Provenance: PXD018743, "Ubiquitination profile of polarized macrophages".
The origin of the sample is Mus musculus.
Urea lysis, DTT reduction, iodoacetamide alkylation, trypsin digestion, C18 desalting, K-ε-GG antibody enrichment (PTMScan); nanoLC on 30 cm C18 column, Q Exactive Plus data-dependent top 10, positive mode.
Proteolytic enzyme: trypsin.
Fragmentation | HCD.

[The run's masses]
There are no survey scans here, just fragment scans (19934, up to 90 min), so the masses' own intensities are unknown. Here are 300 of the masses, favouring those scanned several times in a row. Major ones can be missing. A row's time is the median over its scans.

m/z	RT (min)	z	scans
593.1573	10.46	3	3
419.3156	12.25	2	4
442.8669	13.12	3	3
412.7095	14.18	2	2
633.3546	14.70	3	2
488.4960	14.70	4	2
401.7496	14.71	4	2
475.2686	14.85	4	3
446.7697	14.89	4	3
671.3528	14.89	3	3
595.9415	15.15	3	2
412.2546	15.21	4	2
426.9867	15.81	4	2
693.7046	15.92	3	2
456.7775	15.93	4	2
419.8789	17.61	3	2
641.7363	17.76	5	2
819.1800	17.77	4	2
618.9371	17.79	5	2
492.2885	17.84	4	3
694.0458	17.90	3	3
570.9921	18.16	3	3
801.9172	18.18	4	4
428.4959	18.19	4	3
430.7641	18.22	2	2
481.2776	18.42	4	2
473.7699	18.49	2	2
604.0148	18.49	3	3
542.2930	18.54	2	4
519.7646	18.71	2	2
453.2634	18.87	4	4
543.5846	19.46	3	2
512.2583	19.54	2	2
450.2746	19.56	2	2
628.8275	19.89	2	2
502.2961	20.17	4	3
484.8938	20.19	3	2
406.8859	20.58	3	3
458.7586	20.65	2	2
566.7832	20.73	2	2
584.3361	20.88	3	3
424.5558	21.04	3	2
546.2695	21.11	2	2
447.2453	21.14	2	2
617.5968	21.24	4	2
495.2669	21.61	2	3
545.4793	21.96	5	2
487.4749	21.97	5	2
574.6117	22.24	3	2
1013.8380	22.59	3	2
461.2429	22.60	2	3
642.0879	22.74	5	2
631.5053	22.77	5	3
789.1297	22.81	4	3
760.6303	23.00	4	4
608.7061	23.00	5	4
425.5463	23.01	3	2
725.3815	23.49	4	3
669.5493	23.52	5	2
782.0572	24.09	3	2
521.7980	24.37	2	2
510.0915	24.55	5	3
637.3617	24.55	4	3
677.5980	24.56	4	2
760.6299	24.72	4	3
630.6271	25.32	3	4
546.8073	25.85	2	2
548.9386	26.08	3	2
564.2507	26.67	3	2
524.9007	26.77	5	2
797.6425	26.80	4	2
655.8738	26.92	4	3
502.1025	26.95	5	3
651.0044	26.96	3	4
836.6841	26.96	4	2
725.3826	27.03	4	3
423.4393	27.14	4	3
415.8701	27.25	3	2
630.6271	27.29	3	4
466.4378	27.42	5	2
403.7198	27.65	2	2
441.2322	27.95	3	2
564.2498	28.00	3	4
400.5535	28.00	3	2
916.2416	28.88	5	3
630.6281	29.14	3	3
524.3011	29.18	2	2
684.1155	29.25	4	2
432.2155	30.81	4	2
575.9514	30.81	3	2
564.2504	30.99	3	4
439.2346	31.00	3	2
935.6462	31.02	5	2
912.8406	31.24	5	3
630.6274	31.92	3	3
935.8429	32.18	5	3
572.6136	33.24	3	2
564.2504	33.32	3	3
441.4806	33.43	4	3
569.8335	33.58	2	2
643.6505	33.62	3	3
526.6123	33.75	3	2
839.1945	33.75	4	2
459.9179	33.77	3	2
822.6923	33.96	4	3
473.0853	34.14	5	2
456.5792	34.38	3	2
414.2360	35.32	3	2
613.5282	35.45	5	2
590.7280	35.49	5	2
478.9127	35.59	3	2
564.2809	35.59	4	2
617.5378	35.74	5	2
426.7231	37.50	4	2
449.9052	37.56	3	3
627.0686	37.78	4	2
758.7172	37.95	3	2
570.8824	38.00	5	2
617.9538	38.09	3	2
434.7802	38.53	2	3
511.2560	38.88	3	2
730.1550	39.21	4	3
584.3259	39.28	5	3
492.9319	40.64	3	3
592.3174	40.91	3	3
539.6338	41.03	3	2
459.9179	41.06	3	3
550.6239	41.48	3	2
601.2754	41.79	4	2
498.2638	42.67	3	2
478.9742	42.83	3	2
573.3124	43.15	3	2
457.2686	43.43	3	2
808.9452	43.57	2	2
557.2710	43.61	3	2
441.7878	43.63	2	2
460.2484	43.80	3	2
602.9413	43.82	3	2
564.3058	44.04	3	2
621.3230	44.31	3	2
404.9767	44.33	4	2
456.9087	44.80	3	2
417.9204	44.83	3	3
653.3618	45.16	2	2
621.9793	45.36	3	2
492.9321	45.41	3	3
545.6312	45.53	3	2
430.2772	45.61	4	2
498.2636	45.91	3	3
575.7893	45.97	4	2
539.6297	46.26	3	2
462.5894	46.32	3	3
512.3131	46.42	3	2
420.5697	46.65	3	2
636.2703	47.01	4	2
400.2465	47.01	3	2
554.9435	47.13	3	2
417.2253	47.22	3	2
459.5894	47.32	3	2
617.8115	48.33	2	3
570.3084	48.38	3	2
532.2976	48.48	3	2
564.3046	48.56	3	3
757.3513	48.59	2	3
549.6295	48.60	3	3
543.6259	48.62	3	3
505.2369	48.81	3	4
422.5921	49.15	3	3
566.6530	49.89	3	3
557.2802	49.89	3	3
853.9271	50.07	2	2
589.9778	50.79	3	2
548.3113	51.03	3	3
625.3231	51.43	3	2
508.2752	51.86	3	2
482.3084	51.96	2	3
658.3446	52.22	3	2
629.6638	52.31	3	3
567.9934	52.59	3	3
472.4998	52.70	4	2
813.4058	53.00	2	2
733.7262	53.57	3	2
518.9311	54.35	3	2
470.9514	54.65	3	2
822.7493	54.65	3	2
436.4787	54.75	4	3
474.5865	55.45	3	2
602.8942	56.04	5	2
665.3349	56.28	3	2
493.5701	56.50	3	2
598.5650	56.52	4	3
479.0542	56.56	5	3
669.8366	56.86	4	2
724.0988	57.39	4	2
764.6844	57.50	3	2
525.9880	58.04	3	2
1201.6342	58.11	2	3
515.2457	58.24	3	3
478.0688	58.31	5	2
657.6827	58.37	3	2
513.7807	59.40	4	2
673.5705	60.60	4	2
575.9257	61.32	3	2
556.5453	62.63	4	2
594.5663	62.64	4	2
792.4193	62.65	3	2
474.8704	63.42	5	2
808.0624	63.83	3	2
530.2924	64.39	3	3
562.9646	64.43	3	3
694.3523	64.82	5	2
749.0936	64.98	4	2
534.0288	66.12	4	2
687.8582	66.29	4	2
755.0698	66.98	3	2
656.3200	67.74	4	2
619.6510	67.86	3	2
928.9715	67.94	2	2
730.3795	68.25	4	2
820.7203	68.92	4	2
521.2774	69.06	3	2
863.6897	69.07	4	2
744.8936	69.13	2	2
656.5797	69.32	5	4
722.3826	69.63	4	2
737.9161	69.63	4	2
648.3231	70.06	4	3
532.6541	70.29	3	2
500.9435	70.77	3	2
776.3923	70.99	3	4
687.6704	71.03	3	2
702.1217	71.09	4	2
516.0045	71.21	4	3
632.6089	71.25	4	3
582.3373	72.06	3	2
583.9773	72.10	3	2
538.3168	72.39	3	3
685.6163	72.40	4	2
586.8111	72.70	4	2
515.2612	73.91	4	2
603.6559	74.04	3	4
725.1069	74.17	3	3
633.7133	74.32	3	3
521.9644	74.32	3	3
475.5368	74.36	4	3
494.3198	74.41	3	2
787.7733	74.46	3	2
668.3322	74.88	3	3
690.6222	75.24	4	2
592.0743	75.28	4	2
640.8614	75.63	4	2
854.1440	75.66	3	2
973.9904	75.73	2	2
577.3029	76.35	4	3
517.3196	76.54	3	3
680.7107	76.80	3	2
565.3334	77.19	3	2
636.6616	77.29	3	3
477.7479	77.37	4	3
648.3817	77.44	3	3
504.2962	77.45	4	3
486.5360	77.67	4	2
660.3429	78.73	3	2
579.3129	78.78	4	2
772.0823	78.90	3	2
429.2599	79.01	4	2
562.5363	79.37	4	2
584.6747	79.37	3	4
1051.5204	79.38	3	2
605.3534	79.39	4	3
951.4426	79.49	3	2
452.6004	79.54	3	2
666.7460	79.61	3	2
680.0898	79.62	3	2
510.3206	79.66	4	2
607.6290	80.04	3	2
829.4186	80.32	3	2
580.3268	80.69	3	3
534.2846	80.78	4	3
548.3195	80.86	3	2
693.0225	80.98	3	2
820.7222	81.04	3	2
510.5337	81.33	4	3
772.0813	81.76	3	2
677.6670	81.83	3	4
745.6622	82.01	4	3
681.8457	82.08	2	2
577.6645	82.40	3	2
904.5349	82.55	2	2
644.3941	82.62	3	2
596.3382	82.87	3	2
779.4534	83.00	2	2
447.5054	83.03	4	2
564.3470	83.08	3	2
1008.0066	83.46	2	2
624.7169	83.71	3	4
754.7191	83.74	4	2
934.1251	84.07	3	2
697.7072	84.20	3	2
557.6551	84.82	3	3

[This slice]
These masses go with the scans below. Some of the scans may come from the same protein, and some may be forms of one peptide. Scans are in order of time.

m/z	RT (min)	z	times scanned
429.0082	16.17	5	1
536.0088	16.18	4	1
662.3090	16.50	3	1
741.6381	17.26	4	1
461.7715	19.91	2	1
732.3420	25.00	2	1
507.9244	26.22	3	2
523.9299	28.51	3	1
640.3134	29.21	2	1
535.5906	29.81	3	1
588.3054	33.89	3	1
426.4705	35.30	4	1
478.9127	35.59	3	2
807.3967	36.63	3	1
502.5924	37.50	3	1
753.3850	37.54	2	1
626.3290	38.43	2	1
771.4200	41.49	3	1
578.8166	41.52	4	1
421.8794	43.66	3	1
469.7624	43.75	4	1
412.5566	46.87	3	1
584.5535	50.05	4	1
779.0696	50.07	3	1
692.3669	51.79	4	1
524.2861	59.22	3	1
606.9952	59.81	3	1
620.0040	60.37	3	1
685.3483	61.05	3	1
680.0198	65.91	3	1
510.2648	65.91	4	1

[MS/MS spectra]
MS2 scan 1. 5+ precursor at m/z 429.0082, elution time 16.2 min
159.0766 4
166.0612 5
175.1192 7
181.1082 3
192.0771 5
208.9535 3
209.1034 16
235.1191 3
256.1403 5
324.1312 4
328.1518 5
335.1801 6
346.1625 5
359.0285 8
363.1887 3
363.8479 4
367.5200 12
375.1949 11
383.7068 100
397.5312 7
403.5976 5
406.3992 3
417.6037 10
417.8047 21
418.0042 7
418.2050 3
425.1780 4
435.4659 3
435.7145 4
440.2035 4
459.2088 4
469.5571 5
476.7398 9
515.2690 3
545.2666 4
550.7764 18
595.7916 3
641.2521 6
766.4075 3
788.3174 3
Leading candidate: AHHK(+114.04)FSETHADPHNSRR - near certain
Protein: Stearoyl-CoA desaturase 2 (Scd2, P13011) (or a close relative)
Labelled peaks: 175.12 -> y1 | 181.11 -> a2 | 209.10 -> b2 | 235.12 -> internal-PH | 256.14 -> y6^3+ | 324.13 -> internal-HAD | 328.15 -> b3-H2O | 335.18 -> y5^2+ | 346.16 -> b3 | 363.85 -> y9^3+ | 375.19 -> y6-NH3^2+ | 383.71 -> y6^2+ | 397.53 -> y10^3+ | 425.18 -> internal-THAD | 459.21 -> b11^3+ | 469.56 -> y12^3+ | 476.74 -> y8^2+ | 515.27 -> y4-NH3 | 545.27 -> y9^2+ | 595.79 -> y10^2+ | 766.41 -> y6

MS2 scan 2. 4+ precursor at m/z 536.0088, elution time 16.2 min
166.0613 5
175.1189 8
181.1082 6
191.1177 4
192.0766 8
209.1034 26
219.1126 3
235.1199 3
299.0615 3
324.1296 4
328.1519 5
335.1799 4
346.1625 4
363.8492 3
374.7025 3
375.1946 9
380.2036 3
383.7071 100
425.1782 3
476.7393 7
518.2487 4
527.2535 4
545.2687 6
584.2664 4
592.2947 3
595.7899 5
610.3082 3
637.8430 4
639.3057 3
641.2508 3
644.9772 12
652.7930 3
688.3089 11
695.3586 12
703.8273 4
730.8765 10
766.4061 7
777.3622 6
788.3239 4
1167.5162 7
Same neutral mass as scan 1, at another charge and at about the same time. The peaks in common include that scan's y1, y5^2+, y6, y6^2+, y8^2+, y9^2+, y9^3+ and y10^2+.
Leading candidate: AHHK(+114.04)FSETHADPHNSRR - near certain
Protein: Stearoyl-CoA desaturase 2 (Scd2, P13011) (or a close relative)
Labelled peaks: 175.12 -> y1 | 181.11 -> a2 | 209.10 -> b2 | 235.12 -> internal-PH | 324.13 -> internal-HAD | 328.15 -> b3-H2O | 335.18 -> y5^2+ | 346.16 -> b3 | 363.85 -> y9^3+ | 374.70 -> y6-H2O^2+ | 375.19 -> y6-NH3^2+ | 380.20 -> internal-HK(+114.04) | 383.71 -> y6^2+ | 425.18 -> internal-THAD | 476.74 -> y8^2+ | 518.25 -> y16^4+ | 545.27 -> y9^2+ | 592.29 -> internal-PHNSR | 595.79 -> y10^2+ | 644.98 -> y15^3+ | 688.31 -> b11^2+ | 703.83 -> y12^2+ | 766.41 -> y6 | 777.36 -> y13^2+

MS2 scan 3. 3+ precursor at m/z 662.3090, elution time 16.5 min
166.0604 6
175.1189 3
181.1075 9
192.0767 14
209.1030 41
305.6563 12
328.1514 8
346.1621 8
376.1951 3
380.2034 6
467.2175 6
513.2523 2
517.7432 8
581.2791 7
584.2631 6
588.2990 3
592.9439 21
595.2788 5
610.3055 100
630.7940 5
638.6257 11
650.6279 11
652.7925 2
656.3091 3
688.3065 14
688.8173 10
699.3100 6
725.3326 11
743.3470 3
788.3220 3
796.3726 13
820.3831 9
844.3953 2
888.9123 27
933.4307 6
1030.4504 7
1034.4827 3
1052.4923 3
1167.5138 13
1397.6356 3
Compared with scan 1, the neutral mass is about 156.10 Da lighter. Recurring here: scan 1's b2, b3 and y1. Shifted by that mass, divided by the ion's charge: scan 1's y6 to 610.31 (y5 here), y6^2+ to 305.66 (y5^2+ here), y9^2+ to 467.22 (y8^2+ here), y10^2+ to 517.74 (y9^2+ here).
Leading candidate: AHHK(+114.04)FSETHADPHNSR - near certain
Protein: Stearoyl-CoA desaturase 2 (Scd2, P13011) (or a close relative)
Labelled peaks: 175.12 -> y1 | 181.11 -> a2 | 209.10 -> b2 | 305.66 -> y5^2+ | 328.15 -> b3-H2O | 346.16 -> b3 | 376.20 -> y3 | 380.20 -> internal-HK(+114.04) | 467.22 -> y8^2+ | 513.25 -> y4 | 517.74 -> y9^2+ | 588.30 -> b4 | 592.94 -> y14^3+ | 595.28 -> b9^2+ | 610.31 -> y5 | 630.79 -> b10^2+ | 638.63 -> y15^3+ | 656.31 -> precursor-H2O^3+ | 688.31 -> b11^2+ | 699.31 -> y12^2+ | 725.33 -> y6 | 796.37 -> y7 | 820.38 -> y13^2+ | 888.91 -> y14^2+ | 933.43 -> y8 | 1034.48 -> y9 | 1052.49 -> b8

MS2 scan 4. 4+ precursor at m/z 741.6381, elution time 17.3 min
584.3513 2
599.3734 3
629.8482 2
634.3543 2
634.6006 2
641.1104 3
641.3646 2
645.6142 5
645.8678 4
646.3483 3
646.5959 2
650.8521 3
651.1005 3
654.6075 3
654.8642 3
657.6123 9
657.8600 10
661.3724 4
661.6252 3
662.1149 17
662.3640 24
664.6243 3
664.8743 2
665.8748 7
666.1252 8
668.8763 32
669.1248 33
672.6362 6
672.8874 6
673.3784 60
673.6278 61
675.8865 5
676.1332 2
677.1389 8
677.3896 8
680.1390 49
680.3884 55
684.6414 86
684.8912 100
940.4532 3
Leading candidate: no reliable match

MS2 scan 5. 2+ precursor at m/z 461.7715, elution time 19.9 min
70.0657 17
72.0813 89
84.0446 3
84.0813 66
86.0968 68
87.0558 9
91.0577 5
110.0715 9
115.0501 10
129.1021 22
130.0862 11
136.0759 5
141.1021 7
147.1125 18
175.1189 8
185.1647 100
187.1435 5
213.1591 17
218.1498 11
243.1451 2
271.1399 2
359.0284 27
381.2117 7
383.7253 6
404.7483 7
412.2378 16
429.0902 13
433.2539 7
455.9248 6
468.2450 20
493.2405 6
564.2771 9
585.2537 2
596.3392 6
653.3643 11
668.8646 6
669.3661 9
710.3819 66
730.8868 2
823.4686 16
Leading candidate: VIK(+114.04)SYAK - near certain
Protein: 26S proteasome regulatory subunit 7 (Psmc2, P46471)
Labelled peaks: 72.08 -> Imm-V | 84.08 -> Imm-K-NH3 | 86.10 -> Imm-L/I | 129.10 -> y1-H2O | 130.09 -> y1-NH3 | 136.08 -> Imm-Y | 147.11 -> y1 | 185.16 -> a2 | 213.16 -> b2 | 218.15 -> y2 | 381.21 -> y3 | 412.24 -> y6^2+ | 468.25 -> y4 | 493.24 -> internal-K(+114.04)SY | 564.28 -> internal-K(+114.04)SYA | 710.38 -> y5 | 823.47 -> y6

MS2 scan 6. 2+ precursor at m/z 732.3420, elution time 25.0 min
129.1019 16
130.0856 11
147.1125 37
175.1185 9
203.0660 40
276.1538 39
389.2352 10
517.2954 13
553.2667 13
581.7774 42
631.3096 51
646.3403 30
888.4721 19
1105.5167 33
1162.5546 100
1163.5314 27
Leading candidate: SDVGGC(+57.02)K(+114.04)EQIEK - near certain
Protein: 26S proteasome regulatory subunit 7 (Psmc2, P46471)
Labelled peaks: 129.10 -> y1-H2O | 130.09 -> y1-NH3 | 147.11 -> y1 | 203.07 -> b2 | 276.15 -> y2 | 389.24 -> y3 | 517.30 -> y4 | 553.27 -> y8^2+ | 581.78 -> y9^2+ | 631.31 -> y10^2+ | 646.34 -> y5 | 888.47 -> y6 | 1105.52 -> y8 | 1162.55 -> y9

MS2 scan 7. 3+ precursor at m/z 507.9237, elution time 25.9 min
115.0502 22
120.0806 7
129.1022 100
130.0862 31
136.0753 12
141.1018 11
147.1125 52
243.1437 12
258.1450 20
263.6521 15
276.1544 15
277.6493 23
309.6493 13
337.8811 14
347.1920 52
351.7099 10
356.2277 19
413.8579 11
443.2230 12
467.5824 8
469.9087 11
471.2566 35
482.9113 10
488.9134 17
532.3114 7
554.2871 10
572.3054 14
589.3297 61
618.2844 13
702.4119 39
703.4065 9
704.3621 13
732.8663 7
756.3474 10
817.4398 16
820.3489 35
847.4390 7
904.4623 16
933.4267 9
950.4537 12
Leading candidate: GGKLDM(+15.99)SDLK(+114.04)AEK - near certain
Protein: Stearoyl-CoA desaturase 2 (Scd2, P13011) (or a close relative)
Labelled peaks: 115.05 -> b2 | 129.10 -> y1-H2O | 130.09 -> y1-NH3 | 147.11 -> y1 | 243.14 -> b3 | 258.15 -> y2-H2O | 276.15 -> y2 | 309.65 -> b6^2+ | 347.19 -> y3 | 351.71 -> y5^2+ | 356.23 -> b4 | 443.22 -> internal-K(+114.04)AE | 469.91 -> y11^3+ | 471.26 -> b5 | 488.91 -> y12^3+ | 572.31 -> y4-NH3 | 589.33 -> y4 | 618.28 -> b6 | 702.41 -> y5 | 704.36 -> y11^2+ | 732.87 -> y12^2+ | 756.35 -> b8-CH4SO | 817.44 -> y6 | 820.35 -> b8 | 904.46 -> y7 | 933.43 -> b9

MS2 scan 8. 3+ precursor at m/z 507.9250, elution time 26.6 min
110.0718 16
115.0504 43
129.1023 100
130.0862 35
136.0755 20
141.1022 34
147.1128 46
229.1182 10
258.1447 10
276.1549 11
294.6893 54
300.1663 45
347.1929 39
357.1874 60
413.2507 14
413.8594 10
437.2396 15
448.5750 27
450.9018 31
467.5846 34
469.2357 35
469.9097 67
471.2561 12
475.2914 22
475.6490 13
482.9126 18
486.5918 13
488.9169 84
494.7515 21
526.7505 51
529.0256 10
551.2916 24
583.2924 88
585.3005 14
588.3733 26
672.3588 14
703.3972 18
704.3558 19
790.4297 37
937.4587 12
Same precursor as scan 7. A modification may sit on another residue here, which would move the fragments between the two sites. Shared peaks include scan 7's b2, y1, y2, y3, y11^2+, y11^3+ and y12^3+.
Leading candidate: GGK(+114.04)LDM(+15.99)SDLKAEK - near certain
Protein: Stearoyl-CoA desaturase 2 (Scd2, P13011) (or a close relative)
Labelled peaks: 115.05 -> b2 | 129.10 -> y1-H2O | 130.09 -> y1-NH3 | 147.11 -> y1 | 229.12 -> internal-LD | 258.14 -> y2-H2O | 276.15 -> y2 | 294.69 -> y5^2+ | 300.17 -> internal-GK(+114.04) | 347.19 -> y3 | 357.19 -> b3 | 413.25 -> internal-GK(+114.04)L | 437.24 -> y8-CH4SO^2+ | 469.24 -> y8^2+ | 469.91 -> y11^3+ | 471.26 -> internal-K(+114.04)LD | 475.29 -> y4 | 486.59 -> precursor-CH4SO^3+ | 488.92 -> y12^3+ | 494.75 -> y9-CH4SO^2+ | 526.75 -> y9^2+ | 551.29 -> y10-CH4SO^2+ | 583.29 -> y10^2+ | 585.30 -> b5 | 588.37 -> y5 | 672.36 -> y11-CH4SO^2+ | 703.40 -> y6 | 704.36 -> y11^2+ | 790.43 -> y7 | 937.46 -> y8

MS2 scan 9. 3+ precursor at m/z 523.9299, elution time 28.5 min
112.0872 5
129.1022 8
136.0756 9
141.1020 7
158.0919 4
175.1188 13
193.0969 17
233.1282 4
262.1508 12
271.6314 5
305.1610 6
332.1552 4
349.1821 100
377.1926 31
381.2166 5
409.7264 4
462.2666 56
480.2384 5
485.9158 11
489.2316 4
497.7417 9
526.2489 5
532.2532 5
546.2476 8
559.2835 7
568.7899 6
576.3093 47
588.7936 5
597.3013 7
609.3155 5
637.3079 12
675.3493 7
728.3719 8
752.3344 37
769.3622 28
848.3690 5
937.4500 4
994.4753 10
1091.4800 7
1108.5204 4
Leading candidate: GYRPYDK(+114.04)NISSR - near certain
Protein: Stearoyl-CoA desaturase 2 (Scd2, P13011)
Labelled peaks: 112.09 -> Imm-R-NH3 | 136.08 -> Imm-Y | 158.09 -> y1-NH3 | 175.12 -> y1 | 193.10 -> a2 | 262.15 -> y2 | 332.16 -> y3-NH3 | 349.18 -> y3 | 377.19 -> b3 | 409.73 -> y6^2+ | 462.27 -> y4 | 489.23 -> b7-NH3^2+ | 497.74 -> b7^2+ | 532.25 -> internal-RPYD | 546.25 -> b8-NH3^2+ | 559.28 -> y5-NH3 | 576.31 -> y5 | 597.30 -> y9^2+ | 609.32 -> a5 | 637.31 -> b5 | 675.35 -> y10^2+ | 752.33 -> b6 | 994.48 -> b7 | 1091.48 -> b8-NH3 | 1108.52 -> b8

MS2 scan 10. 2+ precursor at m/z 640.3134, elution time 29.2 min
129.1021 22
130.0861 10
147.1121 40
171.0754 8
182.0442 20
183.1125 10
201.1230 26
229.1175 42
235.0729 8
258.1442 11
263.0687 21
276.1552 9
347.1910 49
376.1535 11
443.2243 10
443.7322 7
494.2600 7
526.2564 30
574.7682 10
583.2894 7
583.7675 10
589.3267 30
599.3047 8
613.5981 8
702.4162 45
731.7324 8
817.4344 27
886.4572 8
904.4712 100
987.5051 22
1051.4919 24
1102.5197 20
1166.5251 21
Compared with scan 7, this peptide measures about 242.14 Da lighter. Recurring here: scan 7's y1, y2, y3, y4, y5, y6 and y7. Shifted by that mass: that scan's b5 to 229.12 (b2 here), b6 to 376.15 (b3 here).
Leading candidate: LDM(+15.99)SDLK(+114.04)AEK - near certain
Protein: Stearoyl-CoA desaturase 2 (Scd2, P13011) (or a close relative)
Labelled peaks: 129.10 -> y1-H2O | 130.09 -> y1-NH3 | 147.11 -> y1 | 201.12 -> a2 | 229.12 -> b2 | 235.07 -> internal-M(+15.99)S | 258.14 -> y2-H2O | 263.07 -> internal-DM(+15.99) | 276.16 -> y2 | 347.19 -> y3 | 376.15 -> b3 | 443.22 -> internal-K(+114.04)AE | 443.73 -> y7-H2O^2+ | 494.26 -> y8-CH4SO^2+ | 526.26 -> y8^2+ | 574.77 -> y9-H2O^2+ | 583.77 -> y9^2+ | 589.33 -> y4 | 702.42 -> y5 | 817.43 -> y6 | 886.46 -> y7-H2O | 904.47 -> y7 | 987.51 -> y8-CH4SO | 1051.49 -> y8 | 1166.53 -> y9

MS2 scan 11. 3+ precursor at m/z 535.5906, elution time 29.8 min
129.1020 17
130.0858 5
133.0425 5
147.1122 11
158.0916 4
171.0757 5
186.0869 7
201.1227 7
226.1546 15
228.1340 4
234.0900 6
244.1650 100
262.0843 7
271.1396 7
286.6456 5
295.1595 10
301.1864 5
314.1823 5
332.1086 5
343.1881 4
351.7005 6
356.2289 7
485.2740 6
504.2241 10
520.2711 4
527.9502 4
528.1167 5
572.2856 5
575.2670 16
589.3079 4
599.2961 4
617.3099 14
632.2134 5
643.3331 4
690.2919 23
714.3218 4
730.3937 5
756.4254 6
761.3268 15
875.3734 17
Leading candidate: C(+57.02)TK(+114.04)IINADSEDPK - near certain
Protein: 26S proteasome regulatory subunit 7 (Psmc2, P46471)
Labelled peaks: 129.10 -> y1-H2O | 130.09 -> y1-NH3 | 133.04 -> a1 | 147.11 -> y1 | 158.09 -> internal-NA-CO | 186.09 -> internal-NA | 226.15 -> y2-H2O | 228.13 -> internal-IN | 234.09 -> a2 | 244.17 -> y2 | 262.08 -> b2 | 332.11 -> internal-DSE | 356.23 -> internal-K(+114.04)I | 504.22 -> b3 | 575.27 -> y5 | 589.31 -> a4 | 599.30 -> b4-H2O | 617.31 -> b4 | 690.29 -> y6 | 730.39 -> b5 | 761.33 -> y7 | 875.37 -> y8

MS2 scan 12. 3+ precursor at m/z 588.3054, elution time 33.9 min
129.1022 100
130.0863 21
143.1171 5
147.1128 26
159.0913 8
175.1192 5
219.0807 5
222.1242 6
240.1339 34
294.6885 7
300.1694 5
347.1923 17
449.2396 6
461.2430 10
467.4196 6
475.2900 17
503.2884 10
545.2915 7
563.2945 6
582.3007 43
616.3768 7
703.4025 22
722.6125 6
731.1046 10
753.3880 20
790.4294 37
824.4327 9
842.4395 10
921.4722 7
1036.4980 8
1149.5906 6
Relative to scan 8, the neutral mass is about 241.14 Da heavier. Shared peaks include that scan's y1, y3, y4, y5^2+, y6 and y7.
Leading candidate: EKGGK(+114.04)LDMSDLKAEK - near certain
Protein: Stearoyl-CoA desaturase 2 (Scd2, P13011) (or a close relative)
Labelled peaks: 129.10 -> y1-H2O | 130.09 -> y1-NH3 | 147.11 -> y1 | 219.08 -> internal-MS | 240.13 -> b2-H2O | 294.69 -> y5^2+ | 300.17 -> internal-GK(+114.04) | 347.19 -> y3 | 461.24 -> y8^2+ | 475.29 -> y4 | 545.29 -> y14^3+ | 582.30 -> precursor-H2O^3+ | 703.40 -> y6 | 753.39 -> y13^2+ | 790.43 -> y7 | 824.43 -> b7-H2O | 842.44 -> b7 | 921.47 -> y8 | 1036.50 -> y9 | 1149.59 -> y10

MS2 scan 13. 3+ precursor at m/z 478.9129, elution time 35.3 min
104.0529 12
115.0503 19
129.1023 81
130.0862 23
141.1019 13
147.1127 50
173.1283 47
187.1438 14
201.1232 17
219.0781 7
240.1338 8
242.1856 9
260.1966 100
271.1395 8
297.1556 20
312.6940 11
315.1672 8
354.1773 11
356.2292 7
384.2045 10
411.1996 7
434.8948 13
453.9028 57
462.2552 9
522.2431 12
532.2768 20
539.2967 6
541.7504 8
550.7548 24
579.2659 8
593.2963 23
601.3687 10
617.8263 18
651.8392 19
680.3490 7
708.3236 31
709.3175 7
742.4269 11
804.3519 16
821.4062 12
Compared with scan 12, the neutral mass is about 328.18 Da lighter. The peaks in common include scan 12's y1. Moved by the same mass: scan 12's y7 to 462.26 (y4 here), y8 to 593.30 (y5 here), y9 to 708.32 (y6 here), y10 to 821.41 (y7 here).
Leading candidate: EKGGK(+114.04)LDMSDLK - likely / EK(+114.04)GGKLDMSDLK - long shot
Protein: Stearoyl-CoA desaturase 2 (Scd2, P13011) (or a close relative)
Labelled peaks for the first candidate: 104.05 -> Imm-M | 115.05 -> internal-GG | 129.10 -> y1-H2O | 130.09 -> y1-NH3 | 147.11 -> y1 | 219.08 -> internal-MS | 240.13 -> b2-H2O | 242.19 -> y2-H2O | 260.20 -> y2 | 315.17 -> b3 | 354.18 -> b4-H2O | 356.23 -> internal-K(+114.04)L | 462.26 -> y4 | 522.24 -> b9-NH3^2+ | 532.28 -> y8^2+ | 579.27 -> b10-H2O^2+ | 593.30 -> y5 | 708.32 -> y6 | 821.41 -> y7

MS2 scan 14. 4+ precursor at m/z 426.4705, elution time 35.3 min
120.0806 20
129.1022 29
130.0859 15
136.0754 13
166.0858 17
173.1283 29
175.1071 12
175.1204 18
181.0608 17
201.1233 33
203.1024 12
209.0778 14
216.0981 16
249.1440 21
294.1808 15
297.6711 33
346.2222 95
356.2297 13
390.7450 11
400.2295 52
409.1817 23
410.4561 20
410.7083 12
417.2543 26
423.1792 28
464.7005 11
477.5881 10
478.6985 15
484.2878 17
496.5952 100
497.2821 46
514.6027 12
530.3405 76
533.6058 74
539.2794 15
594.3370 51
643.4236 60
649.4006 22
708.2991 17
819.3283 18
Leading candidate: SQADRDYSHLLK(+114.04)R - near certain
Protein: RUN domain-containing protein 1 (Rundc1, Q0VDN7)
Labelled peaks: 136.08 -> Imm-Y | 175.12 -> y1 | 216.10 -> b2 | 390.75 -> y5^2+ | 400.23 -> y2-NH3 | 417.25 -> y2 | 496.60 -> y11^3+ | 530.34 -> y3 | 539.28 -> y12^3+ | 643.42 -> y4 | 819.33 -> b7-NH3

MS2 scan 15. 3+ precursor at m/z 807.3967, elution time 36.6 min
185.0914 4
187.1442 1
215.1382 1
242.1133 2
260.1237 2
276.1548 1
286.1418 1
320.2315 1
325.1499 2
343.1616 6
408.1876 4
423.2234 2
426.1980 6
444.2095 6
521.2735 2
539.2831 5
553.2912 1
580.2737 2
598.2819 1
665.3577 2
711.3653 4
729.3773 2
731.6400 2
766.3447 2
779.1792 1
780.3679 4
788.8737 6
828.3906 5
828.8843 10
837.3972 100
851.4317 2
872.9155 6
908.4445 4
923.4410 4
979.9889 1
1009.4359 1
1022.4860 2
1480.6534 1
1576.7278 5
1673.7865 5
Leading candidate: SATTTITAPPSGGQQNGGEK(+114.04)FEK - near certain
Protein: Stearoyl-CoA desaturase 2 (Scd2, P13011)
Labelled peaks: 185.09 -> internal-PS | 187.14 -> internal-TI-CO | 215.14 -> internal-TI | 242.11 -> b3-H2O | 260.12 -> b3 | 276.15 -> y2 | 343.16 -> b4-H2O | 423.22 -> y3 | 444.21 -> b5-H2O | 665.36 -> y4 | 729.38 -> b8-H2O | 780.37 -> y14-NH3^2+ | 788.87 -> y14^2+ | 828.39 -> y15-H2O^2+ | 828.88 -> y15-NH3^2+ | 837.40 -> y15^2+ | 851.43 -> y6 | 872.92 -> y16^2+ | 908.44 -> y7 | 923.44 -> y17^2+ | 979.99 -> y18^2+ | 1022.49 -> y8 | 1576.73 -> y14 | 1673.79 -> y15

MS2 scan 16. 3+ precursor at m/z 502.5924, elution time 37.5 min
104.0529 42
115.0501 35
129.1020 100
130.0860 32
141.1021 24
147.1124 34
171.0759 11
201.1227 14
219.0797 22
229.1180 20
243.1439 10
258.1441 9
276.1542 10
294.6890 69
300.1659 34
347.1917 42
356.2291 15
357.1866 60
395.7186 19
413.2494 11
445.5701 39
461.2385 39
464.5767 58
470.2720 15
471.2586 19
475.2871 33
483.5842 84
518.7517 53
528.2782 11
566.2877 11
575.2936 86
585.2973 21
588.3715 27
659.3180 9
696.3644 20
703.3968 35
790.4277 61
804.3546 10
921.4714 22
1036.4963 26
Relative to scan 7, this peptide measures about 15.99 Da lighter. The peaks in common include scan 7's b2, y1, y2 and y3. Shifted by that mass, divided by the ion's charge: that scan's y11^2+ to 696.36, y11^3+ to 464.58, y12^3+ to 483.58.
Leading candidate: GGK(+114.04)LDMSDLKAEK - near certain
Protein: Stearoyl-CoA desaturase 2 (Scd2, P13011) (or a close relative)
Labelled peaks: 104.05 -> Imm-M | 115.05 -> b2 | 129.10 -> y1-H2O | 130.09 -> y1-NH3 | 147.11 -> y1 | 201.12 -> internal-LD-CO | 219.08 -> internal-MS | 229.12 -> internal-LD | 258.14 -> y2-H2O | 276.15 -> y2 | 294.69 -> y5^2+ | 300.17 -> internal-GK(+114.04) | 347.19 -> y3 | 356.23 -> internal-K(+114.04)L | 357.19 -> b3 | 395.72 -> y7^2+ | 413.25 -> internal-GK(+114.04)L | 461.24 -> y8^2+ | 464.58 -> y11^3+ | 470.27 -> b4 | 471.26 -> internal-K(+114.04)LD | 475.29 -> y4 | 483.58 -> y12^3+ | 518.75 -> y9^2+ | 528.28 -> internal-GK(+114.04)LD | 566.29 -> y10-H2O^2+ | 575.29 -> y10^2+ | 585.30 -> b5 | 588.37 -> y5 | 696.36 -> y11^2+ | 703.40 -> y6 | 790.43 -> y7 | 921.47 -> y8 | 1036.50 -> y9

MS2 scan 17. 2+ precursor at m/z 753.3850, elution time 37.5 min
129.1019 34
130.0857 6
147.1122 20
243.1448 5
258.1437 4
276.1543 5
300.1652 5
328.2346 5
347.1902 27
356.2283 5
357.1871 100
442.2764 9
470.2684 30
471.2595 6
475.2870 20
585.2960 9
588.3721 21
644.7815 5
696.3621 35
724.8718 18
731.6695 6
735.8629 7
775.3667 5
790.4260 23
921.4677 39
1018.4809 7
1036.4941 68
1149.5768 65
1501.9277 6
The same neutral mass as scan 16, at another charge and at about the same time. The peaks in common include scan 16's y2, y3, y4, y5, y7, y8, y9 and y11^2+.
Leading candidate: GGK(+114.04)LDMSDLKAEK - near certain
Protein: Stearoyl-CoA desaturase 2 (Scd2, P13011) (or a close relative)
Labelled peaks: 129.10 -> y1-H2O | 130.09 -> y1-NH3 | 147.11 -> y1 | 258.14 -> y2-H2O | 276.15 -> y2 | 300.17 -> internal-GK(+114.04) | 328.23 -> internal-K(+114.04)L-CO | 347.19 -> y3 | 356.23 -> internal-K(+114.04)L | 357.19 -> b3 | 442.28 -> a4 | 470.27 -> b4 | 475.29 -> y4 | 585.30 -> b5 | 588.37 -> y5 | 696.36 -> y11^2+ | 724.87 -> y12^2+ | 790.43 -> y7 | 921.47 -> y8 | 1018.48 -> y9-H2O | 1036.49 -> y9 | 1149.58 -> y10

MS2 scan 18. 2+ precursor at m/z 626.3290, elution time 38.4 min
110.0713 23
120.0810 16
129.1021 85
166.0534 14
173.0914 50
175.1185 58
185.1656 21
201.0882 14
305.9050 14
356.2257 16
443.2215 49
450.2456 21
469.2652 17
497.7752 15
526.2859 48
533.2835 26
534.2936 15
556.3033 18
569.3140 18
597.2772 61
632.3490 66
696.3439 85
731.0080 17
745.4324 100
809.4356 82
Leading candidate: AEK(+114.04)LVM(+15.99)FQR - near certain
Protein: Stearoyl-CoA desaturase 2 (Scd2, P13011) (or a close relative)
Labelled peaks: 120.08 -> Imm-F | 173.09 -> a2 | 175.12 -> y1 | 201.09 -> b2 | 356.23 -> internal-K(+114.04)L | 443.22 -> b3 | 450.25 -> y3 | 526.29 -> y7^2+ | 533.28 -> y4-CH4SO | 556.30 -> b4 | 597.28 -> y4 | 632.35 -> y5-CH4SO | 696.34 -> y5 | 745.43 -> y6-CH4SO | 809.44 -> y6

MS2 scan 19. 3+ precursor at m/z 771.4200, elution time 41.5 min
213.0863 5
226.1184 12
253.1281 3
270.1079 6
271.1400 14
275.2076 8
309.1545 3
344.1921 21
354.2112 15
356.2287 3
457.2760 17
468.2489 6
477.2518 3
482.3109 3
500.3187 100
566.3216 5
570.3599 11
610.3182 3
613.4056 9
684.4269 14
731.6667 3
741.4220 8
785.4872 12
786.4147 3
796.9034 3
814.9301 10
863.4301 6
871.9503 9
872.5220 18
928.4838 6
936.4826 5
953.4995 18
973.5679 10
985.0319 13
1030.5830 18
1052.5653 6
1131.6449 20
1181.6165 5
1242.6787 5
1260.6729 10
Leading candidate: TK(+114.04)LLNGPDVETGTSTAIPQKK - near certain
Protein: Putative divalent cation/proton antiporter TMEM165 (Tmem165, P52875)
Labelled peaks: 213.09 -> internal-PD | 226.12 -> internal-PQ | 270.11 -> internal-GPD | 275.21 -> y2 | 344.19 -> b2 | 354.21 -> internal-PQK | 356.23 -> internal-K(+114.04)L | 457.28 -> b3 | 468.25 -> b8-H2O^2+ | 477.25 -> b8^2+ | 482.31 -> y4-H2O | 500.32 -> y4 | 566.32 -> y11^2+ | 570.36 -> b4 | 613.41 -> y5 | 684.43 -> y6 | 741.42 -> b6 | 785.49 -> y7 | 786.41 -> y15^2+ | 814.93 -> y16^2+ | 863.43 -> y17-NH3^2+ | 871.95 -> y17^2+ | 872.52 -> y8 | 928.48 -> y18^2+ | 936.48 -> b8-NH3 | 953.50 -> b8 | 973.57 -> y9 | 985.03 -> y19^2+ | 1030.58 -> y10 | 1052.57 -> b9 | 1131.64 -> y11 | 1181.62 -> b10 | 1242.68 -> y12-H2O | 1260.67 -> y12

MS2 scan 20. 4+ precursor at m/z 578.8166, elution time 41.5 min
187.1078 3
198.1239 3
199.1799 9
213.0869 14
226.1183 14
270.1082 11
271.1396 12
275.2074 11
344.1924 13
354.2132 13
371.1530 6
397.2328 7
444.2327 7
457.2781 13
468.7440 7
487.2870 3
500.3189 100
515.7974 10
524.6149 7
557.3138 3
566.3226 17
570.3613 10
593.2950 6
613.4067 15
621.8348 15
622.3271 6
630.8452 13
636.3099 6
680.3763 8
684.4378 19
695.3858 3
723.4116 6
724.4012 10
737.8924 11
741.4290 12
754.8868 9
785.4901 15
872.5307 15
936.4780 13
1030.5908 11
The same neutral mass as scan 19, in a different charge state and at about the same time. Shared peaks include that scan's y2, y4, y5, y6, y7, y8, y10 and y11^2+.
Leading candidate: TK(+114.04)LLNGPDVETGTSTAIPQKK - near certain
Protein: Putative divalent cation/proton antiporter TMEM165 (Tmem165, P52875)
Labelled peaks: 198.12 -> internal-PQ-CO | 213.09 -> internal-PD | 226.12 -> internal-PQ | 270.11 -> internal-GPD | 275.21 -> y2 | 344.19 -> b2 | 354.21 -> internal-PQK | 457.28 -> b3 | 468.74 -> b8-NH3^2+ | 487.29 -> y9^2+ | 500.32 -> y4 | 515.80 -> y10^2+ | 524.61 -> y15^3+ | 557.31 -> y11-H2O^2+ | 566.32 -> y11^2+ | 570.36 -> b4 | 613.41 -> y5 | 621.83 -> y12-H2O^2+ | 622.33 -> y12-NH3^2+ | 630.85 -> y12^2+ | 680.38 -> y13^2+ | 684.44 -> y6 | 723.41 -> b6-H2O | 724.40 -> b6-NH3 | 737.89 -> y14^2+ | 741.43 -> b6 | 785.49 -> y7 | 872.53 -> y8 | 936.48 -> b8-NH3 | 1030.59 -> y10

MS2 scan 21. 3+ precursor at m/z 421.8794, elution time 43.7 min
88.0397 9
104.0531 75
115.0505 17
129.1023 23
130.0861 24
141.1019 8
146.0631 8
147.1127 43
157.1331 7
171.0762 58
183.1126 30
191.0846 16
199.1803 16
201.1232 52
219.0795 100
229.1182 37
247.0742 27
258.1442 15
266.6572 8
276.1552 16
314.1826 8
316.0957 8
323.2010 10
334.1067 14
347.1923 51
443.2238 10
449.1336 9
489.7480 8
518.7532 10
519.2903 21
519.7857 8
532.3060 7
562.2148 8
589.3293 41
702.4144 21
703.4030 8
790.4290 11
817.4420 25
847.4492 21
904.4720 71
Relative to scan 10, the neutral mass is about 16.00 Da lighter. Recurring here: scan 10's b2, y1, y2, y3, y4, y5, y6 and y7.
Leading candidate: LDMSDLK(+114.04)AEK - near certain
Protein: Stearoyl-CoA desaturase 2 (Scd2, P13011) (or a close relative)
Labelled peaks: 88.04 -> Imm-D | 104.05 -> Imm-M | 129.10 -> y1-H2O | 130.09 -> y1-NH3 | 147.11 -> y1 | 191.08 -> internal-MS-CO | 201.12 -> a2 | 219.08 -> internal-MS | 229.12 -> b2 | 247.07 -> internal-DM | 258.14 -> y2-H2O | 276.16 -> y2 | 314.18 -> internal-K(+114.04)A | 316.10 -> internal-DMS-H2O | 334.11 -> internal-DMS | 347.19 -> y3 | 443.22 -> internal-K(+114.04)AE | 449.13 -> internal-DMSD | 562.21 -> b5 | 589.33 -> y4 | 702.41 -> y5 | 817.44 -> y6 | 904.47 -> y7

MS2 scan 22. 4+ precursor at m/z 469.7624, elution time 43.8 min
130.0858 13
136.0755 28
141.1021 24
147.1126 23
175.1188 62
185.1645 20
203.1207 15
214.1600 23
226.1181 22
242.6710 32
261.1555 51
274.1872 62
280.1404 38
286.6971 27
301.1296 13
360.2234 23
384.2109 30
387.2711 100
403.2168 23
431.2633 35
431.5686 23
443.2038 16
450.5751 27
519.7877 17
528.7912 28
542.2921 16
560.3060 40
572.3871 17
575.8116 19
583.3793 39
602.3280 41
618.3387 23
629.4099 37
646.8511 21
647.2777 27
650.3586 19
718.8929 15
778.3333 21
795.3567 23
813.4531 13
Leading candidate: RKIATEK(+114.04)DFLEAVNK - toss-up / RK(+114.04)IATEKDFLEAVNK - long shot
Protein: 26S proteasome regulatory subunit 7 (Psmc2, P46471)
Labelled peaks for the first candidate: 130.09 -> y1-NH3 | 147.11 -> y1 | 261.16 -> y2 | 360.22 -> y3 | 431.26 -> y4 | 519.79 -> b8-H2O^2+ | 528.79 -> b8^2+ | 542.29 -> y5-H2O | 560.31 -> y5 | 602.33 -> b9^2+ | 650.36 -> b10-NH3^2+

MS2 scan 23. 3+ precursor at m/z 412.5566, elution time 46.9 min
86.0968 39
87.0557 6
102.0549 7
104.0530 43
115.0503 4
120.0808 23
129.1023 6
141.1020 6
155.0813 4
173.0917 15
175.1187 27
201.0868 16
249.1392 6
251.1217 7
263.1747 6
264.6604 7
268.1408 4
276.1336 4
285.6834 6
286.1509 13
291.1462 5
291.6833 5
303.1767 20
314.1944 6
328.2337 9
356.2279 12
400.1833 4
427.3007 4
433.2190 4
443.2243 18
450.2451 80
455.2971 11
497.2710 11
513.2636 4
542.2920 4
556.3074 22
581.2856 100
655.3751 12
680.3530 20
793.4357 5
Against scan 18, the neutral mass is about 16.00 Da lighter. Shared peaks include that scan's b2, b3, b4, y1 and y3. Shifted by that mass: scan 18's y4 to 581.29, y5 to 680.35, y6 to 793.44.
Leading candidate: AEK(+114.04)LVMFQR - near certain
Protein: Stearoyl-CoA desaturase 2 (Scd2, P13011) (or a close relative)
Labelled peaks: 86.10 -> Imm-L/I | 102.05 -> Imm-E | 104.05 -> Imm-M | 120.08 -> Imm-F | 173.09 -> a2 | 175.12 -> y1 | 201.09 -> b2 | 276.13 -> internal-FQ | 286.15 -> y2-NH3 | 291.15 -> y4^2+ | 303.18 -> y2 | 328.23 -> internal-K(+114.04)L-CO | 356.23 -> internal-K(+114.04)L | 433.22 -> y3-NH3 | 443.22 -> b3 | 450.25 -> y3 | 455.30 -> internal-K(+114.04)LV | 556.31 -> b4 | 581.29 -> y4 | 655.38 -> b5 | 680.35 -> y5 | 793.44 -> y6

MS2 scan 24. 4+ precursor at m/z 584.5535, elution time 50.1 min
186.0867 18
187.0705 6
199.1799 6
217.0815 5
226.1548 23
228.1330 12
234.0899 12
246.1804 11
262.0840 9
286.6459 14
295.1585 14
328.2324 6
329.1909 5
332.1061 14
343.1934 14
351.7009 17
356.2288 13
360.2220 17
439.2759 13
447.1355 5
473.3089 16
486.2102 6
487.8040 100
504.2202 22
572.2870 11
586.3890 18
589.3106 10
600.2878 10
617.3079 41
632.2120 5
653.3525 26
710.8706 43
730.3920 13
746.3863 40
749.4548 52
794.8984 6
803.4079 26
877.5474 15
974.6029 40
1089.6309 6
Against scan 11, the neutral mass is about 730.43 Da heavier. Recurring here: that scan's b2, b3, b4 and b5. Moved by the same mass: scan 11's y1 to 877.55 (y7 here), y2 to 974.60 (y8 here).
Leading candidate: C(+57.02)TK(+114.04)IINADSEDPKYIINVK - near certain
Protein: 26S proteasome regulatory subunit 7 (Psmc2, P46471)
Labelled peaks: 186.09 -> internal-NA | 187.07 -> internal-AD | 217.08 -> internal-SE | 226.15 -> internal-PK | 228.13 -> internal-IN | 234.09 -> a2 | 246.18 -> y2 | 262.08 -> b2 | 328.23 -> internal-K(+114.04)I-CO | 332.11 -> internal-DSE | 343.19 -> y3-NH3 | 356.23 -> internal-K(+114.04)I | 360.22 -> y3 | 439.28 -> y7^2+ | 447.14 -> internal-DSED | 473.31 -> y4 | 486.21 -> b3-H2O | 487.80 -> y8^2+ | 504.22 -> b3 | 586.39 -> y5 | 589.31 -> a4 | 600.29 -> b4-NH3 | 617.31 -> b4 | 653.35 -> y11^2+ | 710.87 -> y12^2+ | 730.39 -> b5 | 746.39 -> y13^2+ | 749.45 -> y6 | 794.90 -> y14-NH3^2+ | 803.41 -> y14^2+ | 877.55 -> y7 | 974.60 -> y8 | 1089.63 -> y9

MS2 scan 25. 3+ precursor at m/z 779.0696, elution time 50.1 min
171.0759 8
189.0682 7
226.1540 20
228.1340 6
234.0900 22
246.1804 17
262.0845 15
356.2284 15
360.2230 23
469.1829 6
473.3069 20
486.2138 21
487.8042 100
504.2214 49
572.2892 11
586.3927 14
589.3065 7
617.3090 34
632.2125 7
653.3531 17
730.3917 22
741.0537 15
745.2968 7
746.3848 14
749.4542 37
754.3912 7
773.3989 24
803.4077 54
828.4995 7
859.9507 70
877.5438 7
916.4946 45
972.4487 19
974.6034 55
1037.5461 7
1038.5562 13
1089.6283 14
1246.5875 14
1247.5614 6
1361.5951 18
Same neutral mass as scan 24, in a different charge state and at about the same time. Recurring here: scan 24's y6, y7, y8, y8^2+, y9, y11^2+, y13^2+ and y14^2+.
Leading candidate: C(+57.02)TK(+114.04)IINADSEDPKYIINVK - near certain
Protein: 26S proteasome regulatory subunit 7 (Psmc2, P46471)
Labelled peaks: 226.15 -> internal-PK | 228.13 -> internal-IN | 234.09 -> a2 | 246.18 -> y2 | 262.08 -> b2 | 356.23 -> internal-K(+114.04)I | 360.22 -> y3 | 473.31 -> y4 | 486.21 -> b3-H2O | 487.80 -> y8^2+ | 504.22 -> b3 | 586.39 -> y5 | 617.31 -> b4 | 653.35 -> y11^2+ | 730.39 -> b5 | 746.38 -> y13^2+ | 749.45 -> y6 | 773.40 -> precursor-NH3^3+ | 803.41 -> y14^2+ | 859.95 -> y15^2+ | 877.54 -> y7 | 916.49 -> y16^2+ | 974.60 -> y8 | 1089.63 -> y9 | 1361.60 -> b11

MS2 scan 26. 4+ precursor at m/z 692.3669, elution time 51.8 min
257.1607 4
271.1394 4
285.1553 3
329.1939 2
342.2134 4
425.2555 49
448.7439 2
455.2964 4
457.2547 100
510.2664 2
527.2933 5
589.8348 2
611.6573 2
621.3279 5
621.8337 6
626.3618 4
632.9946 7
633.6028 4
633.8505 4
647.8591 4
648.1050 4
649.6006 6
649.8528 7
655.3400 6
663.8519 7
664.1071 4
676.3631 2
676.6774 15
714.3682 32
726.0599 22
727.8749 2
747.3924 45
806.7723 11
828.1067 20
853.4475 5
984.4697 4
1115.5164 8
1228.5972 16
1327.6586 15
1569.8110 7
Leading candidate: GNIK(+114.04)VLMATNRPDTLDPALM(+15.99)RPGR - very likely
Protein: 26S proteasome regulatory subunit 7 (Psmc2, P46471)
Labelled peaks: 257.16 -> a3 | 285.16 -> b3 | 329.19 -> y3 | 342.21 -> internal-K(+114.04)V | 425.26 -> y8-CH4SO^2+ | 448.74 -> y8-NH3^2+ | 455.30 -> internal-IK(+114.04)V | 457.25 -> y8^2+ | 510.27 -> b4-NH3 | 527.29 -> b4 | 589.83 -> y11-CH4SO^2+ | 621.33 -> y21^4+ | 621.83 -> y11^2+ | 626.36 -> b5 | 632.99 -> y17^3+ | 647.86 -> b11-H2O^2+ | 649.60 -> y22^4+ | 649.85 -> y22^4+ M+1 | 676.36 -> precursor-CH4SO^4+ | 676.68 -> y18^3+ | 714.37 -> y19^3+ | 727.87 -> y13^2+ | 747.39 -> y20^3+ | 828.11 -> y21^3+

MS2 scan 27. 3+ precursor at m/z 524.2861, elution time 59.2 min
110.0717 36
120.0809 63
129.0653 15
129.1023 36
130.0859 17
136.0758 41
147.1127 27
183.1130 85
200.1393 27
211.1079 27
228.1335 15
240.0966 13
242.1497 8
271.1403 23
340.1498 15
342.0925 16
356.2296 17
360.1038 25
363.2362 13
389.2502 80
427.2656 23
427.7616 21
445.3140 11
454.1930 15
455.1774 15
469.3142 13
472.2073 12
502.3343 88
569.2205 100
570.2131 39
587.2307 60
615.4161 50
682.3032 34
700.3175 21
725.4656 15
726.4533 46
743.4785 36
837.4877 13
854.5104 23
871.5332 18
Leading candidate: QVEDDIQQLLK(+114.04)K - near certain
Protein: 26S proteasome regulatory subunit 7 (Psmc2, P46471)
Labelled peaks: 129.10 -> y1-H2O | 130.09 -> y1-NH3 | 147.11 -> y1 | 200.14 -> a2 | 211.11 -> b2-NH3 | 228.13 -> b2 | 242.15 -> internal-IQ | 340.15 -> b3-NH3 | 342.09 -> internal-EDD-H2O | 356.23 -> internal-LK(+114.04) | 360.10 -> internal-EDD | 389.25 -> y2 | 427.76 -> y6-NH3^2+ | 454.19 -> b4-H2O | 455.18 -> b4-NH3 | 469.31 -> internal-LLK(+114.04) | 472.21 -> b4 | 502.33 -> y3 | 569.22 -> b5-H2O | 570.21 -> b5-NH3 | 587.23 -> b5 | 615.42 -> y4 | 682.30 -> b6-H2O | 700.32 -> b6 | 726.45 -> y5-NH3 | 743.48 -> y5 | 854.51 -> y6-NH3 | 871.53 -> y6

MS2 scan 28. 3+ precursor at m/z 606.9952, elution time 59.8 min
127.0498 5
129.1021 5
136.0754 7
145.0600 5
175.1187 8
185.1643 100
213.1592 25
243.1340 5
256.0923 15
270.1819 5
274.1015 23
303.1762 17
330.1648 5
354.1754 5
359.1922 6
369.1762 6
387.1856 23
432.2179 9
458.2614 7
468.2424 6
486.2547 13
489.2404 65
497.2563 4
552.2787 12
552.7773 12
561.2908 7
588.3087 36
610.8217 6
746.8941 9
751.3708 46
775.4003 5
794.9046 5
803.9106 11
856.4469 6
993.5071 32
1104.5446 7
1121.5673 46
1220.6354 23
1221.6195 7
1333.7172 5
Leading candidate: VIGSELVQK(+114.04)YVGEGAR - near certain
Protein: 26S proteasome regulatory subunit 7 (Psmc2, P46471)
Labelled peaks: 127.05 -> internal-GS-H2O | 136.08 -> Imm-Y | 145.06 -> internal-GS | 175.12 -> y1 | 185.16 -> a2 | 213.16 -> b2 | 243.13 -> internal-EL | 256.09 -> internal-GSE-H2O | 270.18 -> b3 | 274.10 -> internal-GSE | 303.18 -> y3 | 330.16 -> internal-SEL | 387.19 -> internal-IGSE | 432.22 -> y4 | 458.26 -> a5 | 468.24 -> b5-H2O | 486.25 -> b5 | 489.24 -> y5 | 497.26 -> y8^2+ | 552.28 -> y9-H2O^2+ | 552.78 -> y9-NH3^2+ | 561.29 -> y9^2+ | 588.31 -> y6 | 610.82 -> y10^2+ | 751.37 -> y7 | 775.40 -> y13^2+ | 794.90 -> y14-H2O^2+ | 803.91 -> y14^2+ | 993.51 -> y8 | 1104.54 -> y9-NH3 | 1121.57 -> y9 | 1220.64 -> y10 | 1333.72 -> y11

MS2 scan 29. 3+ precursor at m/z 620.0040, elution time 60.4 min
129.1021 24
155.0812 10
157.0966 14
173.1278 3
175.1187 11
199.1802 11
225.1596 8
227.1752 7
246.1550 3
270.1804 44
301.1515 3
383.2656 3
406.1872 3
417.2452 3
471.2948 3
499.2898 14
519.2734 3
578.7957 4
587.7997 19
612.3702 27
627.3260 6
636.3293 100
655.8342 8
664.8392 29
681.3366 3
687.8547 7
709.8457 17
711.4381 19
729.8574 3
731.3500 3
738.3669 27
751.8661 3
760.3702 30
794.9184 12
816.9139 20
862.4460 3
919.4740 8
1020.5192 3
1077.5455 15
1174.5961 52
Leading candidate: GVLLFGPPGTGK(+114.04)TLC(+57.02)AR - near certain
Protein: 26S proteasome regulatory subunit 7 (Psmc2, P46471)
Labelled peaks: 129.10 -> a2 | 155.08 -> internal-GP | 157.10 -> b2 | 175.12 -> y1 | 199.18 -> internal-LL-CO | 227.18 -> internal-LL | 246.16 -> y2 | 270.18 -> b3 | 383.27 -> b4 | 406.19 -> y3 | 519.27 -> y4 | 578.80 -> y10-H2O^2+ | 587.80 -> y10^2+ | 627.33 -> y11-H2O^2+ | 636.33 -> y11^2+ | 655.83 -> y12-H2O^2+ | 664.84 -> y12^2+ | 729.86 -> y13-NH3^2+ | 738.37 -> y13^2+ | 794.92 -> y14^2+ | 862.45 -> y6 | 919.47 -> y7 | 1020.52 -> y8 | 1077.55 -> y9 | 1174.60 -> y10

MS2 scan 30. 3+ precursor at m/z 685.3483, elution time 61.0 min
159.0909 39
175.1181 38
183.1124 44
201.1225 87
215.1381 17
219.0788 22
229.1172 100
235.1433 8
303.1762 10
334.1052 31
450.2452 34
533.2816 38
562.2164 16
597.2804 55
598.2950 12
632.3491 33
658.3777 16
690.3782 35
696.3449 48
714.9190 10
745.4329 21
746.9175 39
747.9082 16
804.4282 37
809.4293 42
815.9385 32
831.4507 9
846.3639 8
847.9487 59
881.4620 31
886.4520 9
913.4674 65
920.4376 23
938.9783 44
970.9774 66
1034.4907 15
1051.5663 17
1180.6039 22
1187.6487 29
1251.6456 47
Relative to scan 10, this peptide measures about 774.41 Da heavier. The peaks in common include that scan's b2. Moved by the same mass, divided by the ion's charge: that scan's y8^2+ to 913.47 (y14^2+ here), y9^2+ to 970.98 (y15^2+ here).
Leading candidate: LDMSDLKAEK(+114.04)LVM(+15.99)FQR - near certain
Protein: Stearoyl-CoA desaturase 2 (Scd2, P13011) (or a close relative)
Labelled peaks: 175.12 -> y1 | 201.12 -> a2 | 219.08 -> internal-MS | 229.12 -> b2 | 303.18 -> y2 | 334.11 -> internal-DMS | 450.25 -> y3 | 533.28 -> y4-CH4SO | 562.22 -> b5 | 597.28 -> y4 | 632.35 -> y5-CH4SO | 658.38 -> y10-CH4SO^2+ | 690.38 -> y10^2+ | 696.34 -> y5 | 714.92 -> y11-CH4SO^2+ | 745.43 -> y6-CH4SO | 746.92 -> y11^2+ | 804.43 -> y12^2+ | 809.43 -> y6 | 847.95 -> y13^2+ | 881.46 -> y14-CH4SO^2+ | 913.47 -> y14^2+ | 938.98 -> y15-CH4SO^2+ | 970.98 -> y15^2+ | 1051.57 -> y7 | 1180.60 -> y8 | 1187.65 -> y9-CH4SO | 1251.65 -> y9

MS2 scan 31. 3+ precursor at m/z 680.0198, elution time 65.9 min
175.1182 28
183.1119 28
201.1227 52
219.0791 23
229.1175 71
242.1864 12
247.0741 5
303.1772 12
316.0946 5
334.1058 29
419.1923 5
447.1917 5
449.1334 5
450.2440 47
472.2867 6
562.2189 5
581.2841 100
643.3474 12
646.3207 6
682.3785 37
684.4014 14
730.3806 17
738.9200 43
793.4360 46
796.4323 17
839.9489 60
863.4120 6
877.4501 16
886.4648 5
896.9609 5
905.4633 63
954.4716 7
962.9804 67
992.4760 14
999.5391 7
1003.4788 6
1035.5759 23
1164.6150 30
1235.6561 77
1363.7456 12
Relative to scan 30, the neutral mass is about 15.99 Da lighter. The peaks in common include that scan's b2, b5, y1, y2 and y3. Shifted by that mass: that scan's y4 to 581.28, y6 to 793.44, y7 to 1035.58, y8 to 1164.62, y9 to 1235.66.
Leading candidate: LDMSDLKAEK(+114.04)LVMFQR - near certain
Protein: Stearoyl-CoA desaturase 2 (Scd2, P13011) (or a close relative)
Labelled peaks: 175.12 -> y1 | 201.12 -> a2 | 219.08 -> internal-MS | 229.12 -> b2 | 242.19 -> internal-LK | 247.07 -> internal-DM | 303.18 -> y2 | 316.09 -> internal-DMS-H2O | 334.11 -> internal-DMS | 419.19 -> a4 | 447.19 -> b4 | 449.13 -> internal-DMSD | 450.24 -> y3 | 562.22 -> b5 | 581.28 -> y4 | 682.38 -> y10^2+ | 738.92 -> y11^2+ | 793.44 -> y6 | 796.43 -> y12^2+ | 839.95 -> y13^2+ | 896.96 -> y14-NH3^2+ | 905.46 -> y14^2+ | 954.47 -> y15-NH3^2+ | 962.98 -> y15^2+ | 1003.48 -> b9 | 1035.58 -> y7 | 1164.62 -> y8 | 1235.66 -> y9 | 1363.75 -> y10

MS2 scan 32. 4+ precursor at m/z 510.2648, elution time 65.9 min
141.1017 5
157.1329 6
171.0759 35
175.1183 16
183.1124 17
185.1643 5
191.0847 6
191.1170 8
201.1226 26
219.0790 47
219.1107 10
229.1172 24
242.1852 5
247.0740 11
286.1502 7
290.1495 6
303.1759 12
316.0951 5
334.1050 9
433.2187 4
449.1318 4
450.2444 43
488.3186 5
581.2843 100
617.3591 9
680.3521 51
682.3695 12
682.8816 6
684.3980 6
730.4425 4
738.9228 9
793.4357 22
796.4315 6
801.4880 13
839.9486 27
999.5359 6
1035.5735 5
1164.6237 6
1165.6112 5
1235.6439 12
Same neutral mass as scan 31, in a different charge state and at about the same time. Shared peaks include that scan's y4, y6, y7, y8, y9, y11^2+, y12^2+ and y13^2+.
Leading candidate: LDMSDLKAEK(+114.04)LVMFQR - near certain
Protein: Stearoyl-CoA desaturase 2 (Scd2, P13011) (or a close relative)
Labelled peaks: 175.12 -> y1 | 191.08 -> internal-MS-CO | 201.12 -> a2 | 219.08 -> internal-MS | 229.12 -> b2 | 242.19 -> internal-LK | 247.07 -> internal-DM | 286.15 -> y2-NH3 | 303.18 -> y2 | 316.10 -> internal-DMS-H2O | 334.11 -> internal-DMS | 433.22 -> y3-NH3 | 449.13 -> internal-DMSD | 450.24 -> y3 | 581.28 -> y4 | 680.35 -> y5 | 738.92 -> y11^2+ | 793.44 -> y6 | 796.43 -> y12^2+ | 839.95 -> y13^2+ | 1035.57 -> y7 | 1164.62 -> y8 | 1235.64 -> y9

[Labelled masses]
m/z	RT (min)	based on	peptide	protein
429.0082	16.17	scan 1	AHHK(+114.04)FSETHADPHNSRR	Scd2 (or a close relative)
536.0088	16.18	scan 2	AHHK(+114.04)FSETHADPHNSRR	Scd2 (or a close relative)
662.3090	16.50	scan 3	AHHK(+114.04)FSETHADPHNSR	Scd2 (or a close relative)
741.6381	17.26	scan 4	unlabelled	-
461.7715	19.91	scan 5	VIK(+114.04)SYAK	Psmc2
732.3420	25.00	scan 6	SDVGGC(+57.02)K(+114.04)EQIEK	Psmc2
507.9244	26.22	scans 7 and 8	GGK(+114.04)LDM(+15.99)SDLKAEK	Scd2 (or a close relative)
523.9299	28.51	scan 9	GYRPYDK(+114.04)NISSR	Scd2
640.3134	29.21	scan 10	LDM(+15.99)SDLK(+114.04)AEK	Scd2 (or a close relative)
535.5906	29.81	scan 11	C(+57.02)TK(+114.04)IINADSEDPK	Psmc2
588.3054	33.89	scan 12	EKGGK(+114.04)LDMSDLKAEK	Scd2 (or a close relative)
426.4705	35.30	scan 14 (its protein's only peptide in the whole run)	SQADRDYSHLLK(+114.04)R	Rundc1 (rests on one peptide)
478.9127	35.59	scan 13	EKGGK(+114.04)LDMSDLK (site uncertain)	Scd2 (or a close relative)
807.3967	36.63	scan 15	SATTTITAPPSGGQQNGGEK(+114.04)FEK	Scd2
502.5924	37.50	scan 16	GGK(+114.04)LDMSDLKAEK	Scd2 (or a close relative)
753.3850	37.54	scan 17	GGK(+114.04)LDMSDLKAEK	Scd2 (or a close relative)
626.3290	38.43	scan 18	AEK(+114.04)LVM(+15.99)FQR	Scd2 (or a close relative)
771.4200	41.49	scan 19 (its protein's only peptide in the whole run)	TK(+114.04)LLNGPDVETGTSTAIPQKK	Tmem165 (rests on one peptide)
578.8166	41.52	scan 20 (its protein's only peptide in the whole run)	TK(+114.04)LLNGPDVETGTSTAIPQKK	Tmem165 (rests on one peptide)
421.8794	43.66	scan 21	LDMSDLK(+114.04)AEK	Scd2 (or a close relative)
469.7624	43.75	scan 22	RKIATEK(+114.04)DFLEAVNK (site uncertain)	Psmc2
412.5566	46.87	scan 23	AEK(+114.04)LVMFQR	Scd2 (or a close relative)
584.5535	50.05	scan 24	C(+57.02)TK(+114.04)IINADSEDPKYIINVK	Psmc2
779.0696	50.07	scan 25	C(+57.02)TK(+114.04)IINADSEDPKYIINVK	Psmc2
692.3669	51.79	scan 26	GNIK(+114.04)VLMATNRPDTLDPALM(+15.99)RPGR	Psmc2
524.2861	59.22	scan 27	QVEDDIQQLLK(+114.04)K	Psmc2
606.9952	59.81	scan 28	VIGSELVQK(+114.04)YVGEGAR	Psmc2
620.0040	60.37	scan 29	GVLLFGPPGTGK(+114.04)TLC(+57.02)AR	Psmc2
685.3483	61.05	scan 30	LDMSDLKAEK(+114.04)LVM(+15.99)FQR	Scd2 (or a close relative)
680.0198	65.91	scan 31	LDMSDLKAEK(+114.04)LVMFQR	Scd2 (or a close relative)
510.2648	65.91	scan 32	LDMSDLKAEK(+114.04)LVMFQR	Scd2 (or a close relative)

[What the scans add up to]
- Scans 1, 2, 3, 7, 8, 9, 10, 12, 13, 15, 16, 17, 18, 21, 23, 30, 31 and 32: 10 peptides of Stearoyl-CoA desaturase 2 (Scd2, P13011). These scans cover residues 14-36, 158-174, 194-214 and 271-282 of its 358 residues. 8 of the peptides could also come from a close relative.
- Scans 5, 6, 11, 22, 24, 25, 26, 27, 28 and 29: 9 peptides of 26S proteasome regulatory subunit 7 (Psmc2, P46471). These scans cover residues 47-58, 98-116, 175-186, 211-227, 240-255, 313-336 and 401-422 of its 433 residues.